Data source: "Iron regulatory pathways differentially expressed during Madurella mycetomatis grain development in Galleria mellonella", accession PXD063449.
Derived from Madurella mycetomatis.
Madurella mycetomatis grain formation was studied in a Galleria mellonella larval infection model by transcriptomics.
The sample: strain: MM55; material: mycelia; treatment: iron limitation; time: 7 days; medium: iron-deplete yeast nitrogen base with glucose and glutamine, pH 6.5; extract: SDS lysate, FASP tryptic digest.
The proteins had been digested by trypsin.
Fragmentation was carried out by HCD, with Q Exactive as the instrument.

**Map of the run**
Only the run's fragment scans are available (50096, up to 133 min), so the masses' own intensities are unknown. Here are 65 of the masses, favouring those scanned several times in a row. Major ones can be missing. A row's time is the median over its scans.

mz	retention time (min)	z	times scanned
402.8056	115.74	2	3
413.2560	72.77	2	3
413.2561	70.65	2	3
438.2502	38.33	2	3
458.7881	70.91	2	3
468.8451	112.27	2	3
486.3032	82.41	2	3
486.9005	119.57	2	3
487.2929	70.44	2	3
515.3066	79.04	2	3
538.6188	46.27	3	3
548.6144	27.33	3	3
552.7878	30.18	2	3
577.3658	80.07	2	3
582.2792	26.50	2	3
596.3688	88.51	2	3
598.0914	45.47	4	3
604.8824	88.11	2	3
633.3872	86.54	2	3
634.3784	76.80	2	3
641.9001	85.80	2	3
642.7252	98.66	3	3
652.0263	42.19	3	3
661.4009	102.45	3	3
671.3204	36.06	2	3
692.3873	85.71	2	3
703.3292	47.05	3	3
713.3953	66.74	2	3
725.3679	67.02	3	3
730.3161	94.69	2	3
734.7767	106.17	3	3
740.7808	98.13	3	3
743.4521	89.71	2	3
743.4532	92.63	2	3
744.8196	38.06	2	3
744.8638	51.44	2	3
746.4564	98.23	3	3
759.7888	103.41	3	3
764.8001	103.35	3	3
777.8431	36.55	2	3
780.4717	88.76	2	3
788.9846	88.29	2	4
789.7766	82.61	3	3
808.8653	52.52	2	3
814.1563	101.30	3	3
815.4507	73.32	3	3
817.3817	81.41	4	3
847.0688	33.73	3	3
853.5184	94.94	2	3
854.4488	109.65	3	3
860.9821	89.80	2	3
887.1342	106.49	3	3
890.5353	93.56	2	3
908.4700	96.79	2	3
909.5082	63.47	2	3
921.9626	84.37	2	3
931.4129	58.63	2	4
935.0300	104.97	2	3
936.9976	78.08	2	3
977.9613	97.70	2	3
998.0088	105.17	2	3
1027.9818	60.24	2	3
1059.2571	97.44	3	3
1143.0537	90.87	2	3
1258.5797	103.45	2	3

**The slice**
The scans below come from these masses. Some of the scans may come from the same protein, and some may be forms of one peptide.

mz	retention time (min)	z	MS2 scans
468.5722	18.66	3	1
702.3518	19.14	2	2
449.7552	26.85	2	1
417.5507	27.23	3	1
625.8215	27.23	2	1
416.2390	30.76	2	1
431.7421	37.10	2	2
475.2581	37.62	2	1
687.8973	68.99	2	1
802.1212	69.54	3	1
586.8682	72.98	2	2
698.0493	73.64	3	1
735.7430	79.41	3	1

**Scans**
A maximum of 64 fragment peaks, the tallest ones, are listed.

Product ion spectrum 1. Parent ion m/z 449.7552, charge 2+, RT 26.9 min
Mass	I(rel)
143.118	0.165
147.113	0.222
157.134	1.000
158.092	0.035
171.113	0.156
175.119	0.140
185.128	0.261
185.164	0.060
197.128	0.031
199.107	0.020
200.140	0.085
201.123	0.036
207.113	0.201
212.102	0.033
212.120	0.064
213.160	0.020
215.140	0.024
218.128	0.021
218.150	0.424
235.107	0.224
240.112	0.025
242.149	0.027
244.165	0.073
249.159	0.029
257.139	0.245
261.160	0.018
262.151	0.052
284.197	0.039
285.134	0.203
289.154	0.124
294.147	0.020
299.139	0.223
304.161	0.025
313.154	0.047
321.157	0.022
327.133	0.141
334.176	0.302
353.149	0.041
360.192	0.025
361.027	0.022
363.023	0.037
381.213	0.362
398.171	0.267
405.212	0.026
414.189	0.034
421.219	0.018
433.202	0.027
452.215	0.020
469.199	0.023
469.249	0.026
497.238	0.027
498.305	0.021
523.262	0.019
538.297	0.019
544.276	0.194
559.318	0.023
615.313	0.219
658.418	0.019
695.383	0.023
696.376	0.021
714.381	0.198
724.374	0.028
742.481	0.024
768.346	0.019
Top hit: AIVAYYAK
How sure: very high, 99%
Ions assigned:
157.134: a2
218.150: y2
381.213: y3
334.176: internal VAY
398.171: internal AYY
185.128: b2
235.107: internal AY
299.139: internal YY-CO
147.113: y1
615.313: y5
207.113: internal AY-CO
714.381: y6
544.276: y4
143.118: internal VA-CO
171.113: internal VA
327.133: internal YY
200.140: y2-H2O
185.164: internal IV-CO
284.197: b3
201.123: y2-NH3
497.238: internal VAYY
213.160: internal IV

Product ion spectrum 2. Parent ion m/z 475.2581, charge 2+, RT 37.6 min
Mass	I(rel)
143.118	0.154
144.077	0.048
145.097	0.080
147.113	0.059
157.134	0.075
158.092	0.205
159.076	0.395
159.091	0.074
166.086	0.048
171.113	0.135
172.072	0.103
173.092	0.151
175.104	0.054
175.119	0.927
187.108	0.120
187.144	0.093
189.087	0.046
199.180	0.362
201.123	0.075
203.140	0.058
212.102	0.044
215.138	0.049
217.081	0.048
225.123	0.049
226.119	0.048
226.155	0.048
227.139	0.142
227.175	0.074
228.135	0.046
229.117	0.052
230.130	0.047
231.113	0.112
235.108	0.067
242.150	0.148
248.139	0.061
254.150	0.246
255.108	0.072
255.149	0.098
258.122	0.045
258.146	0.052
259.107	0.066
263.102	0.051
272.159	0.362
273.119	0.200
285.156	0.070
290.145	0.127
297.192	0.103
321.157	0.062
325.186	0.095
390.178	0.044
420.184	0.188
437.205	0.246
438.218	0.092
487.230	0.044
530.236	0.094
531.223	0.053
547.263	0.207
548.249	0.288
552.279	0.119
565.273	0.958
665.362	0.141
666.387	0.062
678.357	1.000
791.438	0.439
Top hit: SALIQFDR
How sure: very high, 99%
Ions assigned:
678.357: y5
565.273: y4
175.119: y1
791.438: y6
159.076: b2
199.180: internal LI-CO
272.159: b3
548.249: y4-NH3
254.150: b3-H2O
547.263: y4-H2O
158.092: y1-NH3
273.119: y2-NH3
420.184: y3-NH3
242.150: internal IQ
290.145: y2
227.175: internal LI
235.108: internal FD-CO
263.102: internal FD

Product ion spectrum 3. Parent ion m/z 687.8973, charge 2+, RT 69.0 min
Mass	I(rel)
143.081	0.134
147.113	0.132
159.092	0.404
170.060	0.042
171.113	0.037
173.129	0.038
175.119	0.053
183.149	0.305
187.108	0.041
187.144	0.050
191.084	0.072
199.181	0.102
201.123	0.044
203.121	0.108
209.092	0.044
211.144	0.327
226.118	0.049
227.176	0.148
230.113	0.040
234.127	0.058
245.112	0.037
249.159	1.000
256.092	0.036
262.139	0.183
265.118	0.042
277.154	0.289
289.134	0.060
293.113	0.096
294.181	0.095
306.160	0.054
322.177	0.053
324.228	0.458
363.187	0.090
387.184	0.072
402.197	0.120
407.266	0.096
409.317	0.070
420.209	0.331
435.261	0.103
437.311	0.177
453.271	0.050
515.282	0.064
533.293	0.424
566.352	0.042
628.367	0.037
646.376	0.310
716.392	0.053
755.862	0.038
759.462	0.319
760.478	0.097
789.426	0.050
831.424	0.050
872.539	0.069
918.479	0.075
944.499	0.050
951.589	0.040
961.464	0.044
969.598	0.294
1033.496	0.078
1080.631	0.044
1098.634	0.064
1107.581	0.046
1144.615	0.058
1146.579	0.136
Top hit: LYEPILILGTDK
How sure: very high, 99%
Ions assigned:
249.159: a2
324.228: internal PIL
533.293: y5
420.209: y4
211.144: internal PI
759.462: y7
646.376: y6
183.149: internal PI-CO
969.598: y9
277.154: b2
262.139: y2
437.311: internal PILI
227.176: internal IL
147.113: y1
402.197: y4-H2O
199.181: internal IL-CO
293.113: internal YE
363.187: y3
872.539: y8
515.282: y5-H2O
1098.634: y10
453.271: internal EPIL
1080.631: y10-H2O
265.118: internal YE-CO
951.589: y9-H2O
171.113: internal LG
628.367: y6-H2O
245.112: y2-NH3

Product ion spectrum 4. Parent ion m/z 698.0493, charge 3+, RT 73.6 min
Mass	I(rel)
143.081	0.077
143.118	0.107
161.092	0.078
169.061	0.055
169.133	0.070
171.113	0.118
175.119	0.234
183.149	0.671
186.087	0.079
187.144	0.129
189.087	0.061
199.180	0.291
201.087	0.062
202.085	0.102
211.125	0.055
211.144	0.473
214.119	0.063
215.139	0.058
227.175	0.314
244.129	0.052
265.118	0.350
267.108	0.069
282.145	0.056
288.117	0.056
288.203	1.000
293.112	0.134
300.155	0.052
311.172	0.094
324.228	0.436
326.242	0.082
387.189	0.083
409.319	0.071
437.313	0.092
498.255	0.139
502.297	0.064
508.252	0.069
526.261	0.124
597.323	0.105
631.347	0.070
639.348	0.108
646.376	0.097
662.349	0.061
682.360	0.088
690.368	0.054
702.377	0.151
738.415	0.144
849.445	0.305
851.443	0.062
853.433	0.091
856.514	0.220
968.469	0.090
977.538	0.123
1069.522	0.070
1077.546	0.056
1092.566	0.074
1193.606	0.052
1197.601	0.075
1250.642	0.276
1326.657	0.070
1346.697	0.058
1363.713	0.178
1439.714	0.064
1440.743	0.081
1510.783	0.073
Top hit: YEPILILGTDKFAEVDIR
How sure: very high, 99%
Ions assigned:
288.203: y2
324.228: internal PIL
265.118: a2
849.445: y7
1250.642: y11
175.119: y1
1363.713: y12
702.377: y6
293.112: b2
977.538: y8
437.313: internal PILI
682.360: y12²⁺
387.189: internal LGTD
1092.566: y9
631.347: y5
502.297: y4
1346.697: y12-NH3
282.145: internal AEV-H2O
300.155: internal AEV
1193.606: y10

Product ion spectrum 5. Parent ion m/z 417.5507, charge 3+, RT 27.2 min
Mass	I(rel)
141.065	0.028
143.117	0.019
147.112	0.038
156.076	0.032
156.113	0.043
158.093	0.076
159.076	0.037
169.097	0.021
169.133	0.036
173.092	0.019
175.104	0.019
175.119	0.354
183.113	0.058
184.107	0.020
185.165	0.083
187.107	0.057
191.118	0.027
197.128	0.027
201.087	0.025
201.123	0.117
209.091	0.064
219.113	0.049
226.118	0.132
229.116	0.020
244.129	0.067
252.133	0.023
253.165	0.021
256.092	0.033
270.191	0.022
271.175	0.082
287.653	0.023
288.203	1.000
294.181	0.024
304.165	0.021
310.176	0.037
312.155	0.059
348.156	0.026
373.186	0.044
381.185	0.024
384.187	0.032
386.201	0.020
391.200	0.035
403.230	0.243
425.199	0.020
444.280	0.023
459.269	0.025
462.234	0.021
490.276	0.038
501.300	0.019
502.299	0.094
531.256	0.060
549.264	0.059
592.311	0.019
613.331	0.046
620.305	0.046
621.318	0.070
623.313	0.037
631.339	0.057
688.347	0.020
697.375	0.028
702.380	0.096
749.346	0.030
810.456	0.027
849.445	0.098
Against scan 4, this peptide measures about 841.50 Da lighter. Recurring here: that scan's y1, y2, y4, y5, y6 and y7.
Top hit: GTDKFAEVDIR
How sure: very high, 99%
Ions assigned:
288.203: y2
175.119: y1
403.230: y3
201.123: internal EV-CO
849.445: y7
702.380: y6
502.299: y4
271.175: y2-NH3
158.093: y1-NH3
244.129: internal DK
531.256: b5-H2O
549.264: b5
631.339: y5
219.113: internal FA
613.331: y5-H2O
620.305: b6
159.076: b2
391.200: internal DKF
256.092: b3-H2O
384.187: b4-H2O
749.346: b7
141.065: b2-H2O
191.118: internal FA-CO
348.156: internal FAE
201.087: internal AE
270.191: y2-H2O
462.234: internal DKFA
229.116: internal EV
386.201: y3-NH3
173.092: internal AE-CO
592.311: a6

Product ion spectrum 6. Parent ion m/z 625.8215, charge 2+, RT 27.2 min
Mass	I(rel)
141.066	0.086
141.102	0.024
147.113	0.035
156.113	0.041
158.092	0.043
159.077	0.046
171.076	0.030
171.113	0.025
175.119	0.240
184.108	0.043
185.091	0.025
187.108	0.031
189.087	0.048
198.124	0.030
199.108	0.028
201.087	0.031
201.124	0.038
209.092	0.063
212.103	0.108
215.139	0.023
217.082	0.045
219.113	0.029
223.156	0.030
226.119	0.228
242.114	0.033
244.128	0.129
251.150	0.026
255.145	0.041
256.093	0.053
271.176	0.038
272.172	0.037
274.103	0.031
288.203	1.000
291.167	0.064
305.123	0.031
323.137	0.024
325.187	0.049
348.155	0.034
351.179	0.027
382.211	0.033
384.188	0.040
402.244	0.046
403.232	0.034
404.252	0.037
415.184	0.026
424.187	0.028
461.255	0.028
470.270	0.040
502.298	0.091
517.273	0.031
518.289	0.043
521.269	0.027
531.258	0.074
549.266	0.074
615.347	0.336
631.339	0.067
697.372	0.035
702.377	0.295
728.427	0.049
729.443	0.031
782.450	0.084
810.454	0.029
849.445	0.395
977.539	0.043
Same neutral mass as scan 5, in a different charge state and at about the same time. The peaks in common include scan 5's b5, y1, y2, y3, y4, y5, y6 and y7.
Top hit: GTDKFAEVDIR
How sure: very high, 99%
Ions assigned:
288.203: y2
849.445: y7
702.377: y6
175.119: y1
244.128: internal DK
502.298: y4
141.066: b2-H2O
531.258: b5-H2O
549.266: b5
631.339: y5
256.093: b3-H2O
189.087: internal TD-CO
159.077: b2
217.082: internal TD
158.092: y1-NH3
977.539: y8
384.188: b4-H2O
271.176: y2-NH3
403.232: y3
348.155: internal FAE
201.087: internal AE
274.103: b3
219.113: internal FA
521.269: a5
415.184: internal AEVD

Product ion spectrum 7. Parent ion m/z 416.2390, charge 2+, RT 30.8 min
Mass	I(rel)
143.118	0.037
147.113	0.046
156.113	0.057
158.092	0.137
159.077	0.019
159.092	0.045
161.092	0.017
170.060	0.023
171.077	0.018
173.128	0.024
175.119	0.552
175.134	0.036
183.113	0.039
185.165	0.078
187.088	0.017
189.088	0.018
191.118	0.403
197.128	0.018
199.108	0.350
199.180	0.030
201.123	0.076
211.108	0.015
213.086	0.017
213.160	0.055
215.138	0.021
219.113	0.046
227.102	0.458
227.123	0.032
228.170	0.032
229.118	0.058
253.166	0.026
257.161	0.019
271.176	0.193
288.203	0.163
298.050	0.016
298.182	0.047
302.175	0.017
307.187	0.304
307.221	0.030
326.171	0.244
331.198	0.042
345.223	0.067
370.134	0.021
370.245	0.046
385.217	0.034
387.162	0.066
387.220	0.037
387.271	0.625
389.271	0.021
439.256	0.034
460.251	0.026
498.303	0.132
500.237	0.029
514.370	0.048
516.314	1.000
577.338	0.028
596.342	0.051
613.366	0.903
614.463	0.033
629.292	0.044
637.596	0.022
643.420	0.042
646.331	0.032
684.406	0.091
Top hit: FAPEVLR
How sure: very high, 99%
Ions assigned:
516.314: y4
613.366: y5
387.271: y3
175.119: y1
227.102: internal PE
191.118: a2
199.108: internal PE-CO
307.187: y5²⁺
326.171: internal PEV
271.176: y2-NH3
288.203: y2
158.092: y1-NH3
498.303: y4-H2O
684.406: y6
185.165: internal VL-CO
201.123: internal EV-CO
229.118: internal EV
213.160: internal VL
596.342: y5-NH3
298.182: y5-H2O²⁺
370.245: y3-NH3
219.113: b2
439.256: internal PEVL
211.108: internal EV-H2O

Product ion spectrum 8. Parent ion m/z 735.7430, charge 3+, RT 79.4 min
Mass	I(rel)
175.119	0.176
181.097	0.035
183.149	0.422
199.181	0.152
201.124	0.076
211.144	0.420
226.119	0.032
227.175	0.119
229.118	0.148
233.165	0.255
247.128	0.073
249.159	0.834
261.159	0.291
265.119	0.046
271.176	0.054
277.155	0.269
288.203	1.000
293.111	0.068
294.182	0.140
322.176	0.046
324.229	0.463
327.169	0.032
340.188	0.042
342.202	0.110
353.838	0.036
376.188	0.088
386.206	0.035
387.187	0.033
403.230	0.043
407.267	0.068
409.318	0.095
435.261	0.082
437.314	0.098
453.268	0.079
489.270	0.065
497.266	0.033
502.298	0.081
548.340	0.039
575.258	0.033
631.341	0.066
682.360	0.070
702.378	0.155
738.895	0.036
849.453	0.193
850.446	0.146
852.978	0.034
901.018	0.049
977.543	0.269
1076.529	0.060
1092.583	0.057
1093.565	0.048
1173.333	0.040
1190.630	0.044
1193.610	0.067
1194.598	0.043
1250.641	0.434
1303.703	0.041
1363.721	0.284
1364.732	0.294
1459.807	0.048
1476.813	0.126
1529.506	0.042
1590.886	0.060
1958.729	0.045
Relative to scan 4, the neutral mass is about 113.08 Da heavier. Recurring here: that scan's y5, y6, y7, y8, y10, y11, y12 and y12²⁺.
Top hit: LYEPILILGTDKFAEVDIR
How sure: very high, 99%
Ions assigned:
288.203: y2
249.159: a2
324.229: internal PIL
1250.641: y11
183.149: internal PI-CO
211.144: internal PI
1364.732: y12 iso1
1363.721: y12
277.155: b2
977.543: y8
849.453: y7
175.119: y1
702.378: y6
199.181: internal IL-CO
229.118: internal EV
1476.813: y13
227.175: internal IL
437.314: internal PILI
502.298: y4
453.268: internal EPIL
201.124: internal EV-CO
682.360: y12²⁺
293.111: internal YE
1193.610: y10
631.341: y5
489.270: y8²⁺
271.176: y2-NH3
322.176: internal EPI-H2O
265.119: internal YE-CO
403.230: y3
340.188: internal EPI
386.206: y3-NH3
387.187: internal LGTD

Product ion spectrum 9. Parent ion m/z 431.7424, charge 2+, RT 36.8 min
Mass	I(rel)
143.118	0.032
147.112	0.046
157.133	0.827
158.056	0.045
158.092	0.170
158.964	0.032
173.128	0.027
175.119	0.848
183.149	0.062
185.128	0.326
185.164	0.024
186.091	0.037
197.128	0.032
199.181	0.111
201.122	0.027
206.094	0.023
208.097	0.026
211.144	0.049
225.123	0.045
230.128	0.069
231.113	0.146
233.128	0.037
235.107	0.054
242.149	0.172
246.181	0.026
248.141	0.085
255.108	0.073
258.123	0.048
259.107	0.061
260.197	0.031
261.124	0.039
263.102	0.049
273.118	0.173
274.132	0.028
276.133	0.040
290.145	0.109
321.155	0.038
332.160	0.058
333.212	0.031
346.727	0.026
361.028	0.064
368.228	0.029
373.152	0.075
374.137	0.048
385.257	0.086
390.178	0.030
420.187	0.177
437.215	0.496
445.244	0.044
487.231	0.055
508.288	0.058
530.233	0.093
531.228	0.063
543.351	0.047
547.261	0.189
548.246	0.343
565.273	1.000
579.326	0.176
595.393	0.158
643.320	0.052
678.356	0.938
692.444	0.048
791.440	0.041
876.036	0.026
Against scan 2, this peptide measures about 87.03 Da lighter. Recurring here: that scan's y1, y2, y4, y5 and y6. Shifted by that mass: scan 2's b3 to 185.128 (b2 here).
Top hit: ALIQFDR
How sure: very high, 99%
Ions assigned:
565.273: y4
678.356: y5
175.119: y1
157.133: a2
437.215: y3
548.246: y4-NH3
185.128: b2
547.261: y4-H2O
420.187: y3-NH3
273.118: y2-NH3
242.149: internal IQ
158.092: y1-NH3
290.145: y2
248.141: internal QF-CO
235.107: internal FD-CO
263.102: internal FD
791.440: y6
276.133: internal QF
274.132: y4-H2O²⁺

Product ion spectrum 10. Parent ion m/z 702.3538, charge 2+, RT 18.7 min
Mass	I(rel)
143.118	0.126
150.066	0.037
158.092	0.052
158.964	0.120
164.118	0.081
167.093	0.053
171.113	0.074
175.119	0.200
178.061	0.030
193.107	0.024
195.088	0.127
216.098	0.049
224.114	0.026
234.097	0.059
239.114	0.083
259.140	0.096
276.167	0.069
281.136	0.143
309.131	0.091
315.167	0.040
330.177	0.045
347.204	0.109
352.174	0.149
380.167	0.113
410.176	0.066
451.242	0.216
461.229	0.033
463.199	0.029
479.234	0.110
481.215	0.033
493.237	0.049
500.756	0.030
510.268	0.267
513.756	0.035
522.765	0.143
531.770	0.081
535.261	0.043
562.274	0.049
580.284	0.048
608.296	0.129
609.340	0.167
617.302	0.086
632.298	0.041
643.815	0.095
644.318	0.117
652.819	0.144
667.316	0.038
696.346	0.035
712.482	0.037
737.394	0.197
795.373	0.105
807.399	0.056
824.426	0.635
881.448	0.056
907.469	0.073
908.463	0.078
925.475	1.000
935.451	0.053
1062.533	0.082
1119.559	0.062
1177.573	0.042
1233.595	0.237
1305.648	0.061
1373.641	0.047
Top hit: VAGGGHTSQVYATR
How sure: very high, 99%
Ions assigned:
925.475: y8
824.426: y7
510.268: y4
1233.595: y12
451.242: a6
175.119: y1
737.394: y6
609.340: y5
652.819: y13²⁺
522.765: y9-H2O²⁺
608.296: y12-H2O²⁺
195.088: internal GH
143.118: a2
644.318: y13-H2O²⁺ iso1
479.234: b6
347.204: y3
795.373: b9
259.140: y2-NH3
643.815: y13-H2O²⁺
309.131: internal GGGH
617.302: y12²⁺
239.114: internal HT
1062.533: y9
531.770: y9²⁺
171.113: b2
907.469: y8-H2O
276.167: y2
1119.559: y10
807.399: y7-NH3
167.093: internal GH-CO
158.092: y1-NH3
216.098: internal SQ
493.237: y4-NH3
562.274: b7-H2O
580.284: b7
330.177: y3-NH3
315.167: internal SQV
667.316: b8
461.229: b6-H2O

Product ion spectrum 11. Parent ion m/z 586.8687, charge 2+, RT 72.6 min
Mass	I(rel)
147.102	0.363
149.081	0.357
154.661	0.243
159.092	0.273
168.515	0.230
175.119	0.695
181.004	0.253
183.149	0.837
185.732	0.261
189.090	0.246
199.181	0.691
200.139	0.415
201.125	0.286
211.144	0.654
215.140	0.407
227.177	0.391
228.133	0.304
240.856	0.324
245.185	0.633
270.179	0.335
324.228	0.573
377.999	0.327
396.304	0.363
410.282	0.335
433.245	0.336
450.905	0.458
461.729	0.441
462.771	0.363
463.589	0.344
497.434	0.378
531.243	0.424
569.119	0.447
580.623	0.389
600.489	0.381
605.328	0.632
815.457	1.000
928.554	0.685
Top hit: AKLYEPILIL
How sure: moderate, 70%
Ions assigned:
815.457: b7
928.554: b8
245.185: y2
605.328: b5
324.228: internal PIL
200.139: b2
227.177: y2-H2O

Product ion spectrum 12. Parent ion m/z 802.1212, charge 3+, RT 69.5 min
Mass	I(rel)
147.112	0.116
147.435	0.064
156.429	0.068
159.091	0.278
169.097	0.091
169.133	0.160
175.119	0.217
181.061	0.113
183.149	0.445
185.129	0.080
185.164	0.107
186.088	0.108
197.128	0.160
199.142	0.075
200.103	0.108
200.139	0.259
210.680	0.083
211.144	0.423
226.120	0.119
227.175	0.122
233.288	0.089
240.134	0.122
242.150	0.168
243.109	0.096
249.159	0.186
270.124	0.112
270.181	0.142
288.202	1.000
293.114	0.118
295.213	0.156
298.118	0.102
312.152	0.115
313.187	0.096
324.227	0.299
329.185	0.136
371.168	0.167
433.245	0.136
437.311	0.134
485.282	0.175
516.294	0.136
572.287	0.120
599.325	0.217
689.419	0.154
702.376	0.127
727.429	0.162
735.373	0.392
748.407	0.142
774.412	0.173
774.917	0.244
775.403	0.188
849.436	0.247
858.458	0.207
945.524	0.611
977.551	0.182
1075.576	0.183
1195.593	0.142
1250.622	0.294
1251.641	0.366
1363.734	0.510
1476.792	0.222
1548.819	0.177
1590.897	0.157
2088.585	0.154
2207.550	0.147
Relative to scan 8, the neutral mass is about 199.13 Da heavier. Recurring here: scan 8's y1, y2, y7, y8, y11, y12 and y13.
Top hit: AKLYEPILILGTDKFAEVDIR
How sure: high, 90%
Ions assigned:
288.202: y2
1363.734: y12
324.227: internal PIL
1250.622: y11
200.139: b2
849.436: y7
1476.792: y13
175.119: y1
977.551: y8
295.213: b3-H2O
437.311: internal PILI
702.376: b6

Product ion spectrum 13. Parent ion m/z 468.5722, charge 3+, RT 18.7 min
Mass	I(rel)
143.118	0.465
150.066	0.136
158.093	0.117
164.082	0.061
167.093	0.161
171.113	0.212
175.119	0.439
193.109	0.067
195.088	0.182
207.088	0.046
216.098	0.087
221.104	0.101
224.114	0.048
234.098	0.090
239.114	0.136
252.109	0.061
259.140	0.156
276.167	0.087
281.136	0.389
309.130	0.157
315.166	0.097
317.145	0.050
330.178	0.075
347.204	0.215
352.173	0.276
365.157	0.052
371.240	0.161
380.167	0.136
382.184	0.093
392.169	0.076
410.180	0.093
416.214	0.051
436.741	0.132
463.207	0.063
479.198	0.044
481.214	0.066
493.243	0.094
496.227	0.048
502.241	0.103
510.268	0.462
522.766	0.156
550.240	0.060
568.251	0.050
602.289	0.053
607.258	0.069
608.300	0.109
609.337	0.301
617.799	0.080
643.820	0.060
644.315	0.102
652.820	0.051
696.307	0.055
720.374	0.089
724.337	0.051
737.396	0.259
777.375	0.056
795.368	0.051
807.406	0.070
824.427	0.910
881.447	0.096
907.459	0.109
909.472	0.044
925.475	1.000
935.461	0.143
Same neutral mass as scan 10, at another charge and at about the same time. Recurring here: that scan's y2, y3, y4, y5, y6, y7, y8 and y13²⁺.
Top hit: VAGGGHTSQVYATR
How sure: very high, 99%
Ions assigned:
925.475: y8
824.427: y7
143.118: a2
510.268: y4
175.119: y1
609.337: y5
737.396: y6
347.204: y3
171.113: b2
195.088: internal GH
167.093: internal GH-CO
309.130: internal GGGH
259.140: y2-NH3
522.766: y9-H2O²⁺
239.114: internal HT
158.093: y1-NH3
907.459: y8-H2O
608.300: y12-H2O²⁺
221.104: internal HT-H2O
315.166: internal SQV
493.243: y4-NH3
720.374: y6-NH3
276.167: y2
216.098: internal SQ
330.178: y3-NH3
807.406: y7-NH3
252.109: internal GGH
643.820: y13-H2O²⁺
795.368: b9
652.820: y13²⁺
416.214: internal TSQV
317.145: internal TSQ

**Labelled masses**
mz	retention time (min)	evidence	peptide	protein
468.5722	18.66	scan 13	VAGGGHTSQVYATR	40S ribosomal protein S16 (A0A175WA88)
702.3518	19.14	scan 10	VAGGGHTSQVYATR	40S ribosomal protein S16 (A0A175WA88)
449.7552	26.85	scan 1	AIVAYYAK	40S ribosomal protein S16 (A0A175WA88)
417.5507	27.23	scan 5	GTDKFAEVDIR	40S ribosomal protein S16 (A0A175WA88)
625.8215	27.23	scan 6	GTDKFAEVDIR	40S ribosomal protein S16 (A0A175WA88)
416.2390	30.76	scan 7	FAPEVLR	40S ribosomal protein S16 (A0A175WA88)
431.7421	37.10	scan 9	ALIQFDR	40S ribosomal protein S16 (A0A175WA88)
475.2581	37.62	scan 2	SALIQFDR	40S ribosomal protein S16 (A0A175WA88)
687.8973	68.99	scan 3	LYEPILILGTDK	40S ribosomal protein S16 (A0A175WA88)
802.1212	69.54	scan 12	AKLYEPILILGTDKFAEVDIR	40S ribosomal protein S16 (A0A175WA88)
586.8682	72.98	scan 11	AKLYEPILIL (uncertain)	40S ribosomal protein S16 (A0A175WA88), if the peptide is right
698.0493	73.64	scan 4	YEPILILGTDKFAEVDIR	40S ribosomal protein S16 (A0A175WA88)
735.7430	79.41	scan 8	LYEPILILGTDKFAEVDIR	40S ribosomal protein S16 (A0A175WA88)

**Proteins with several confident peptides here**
- Scans 1, 2, 3, 4, 5, 6, 7, 8, 9, 10, 12 and 13: 10 peptides of 40S ribosomal protein S16 (MMYC01_202604, A0A175WA88). These scans cover residues 38-65, 68-81, 87-94 and 106-113 of its 142 residues. Scan 11 may belong here too.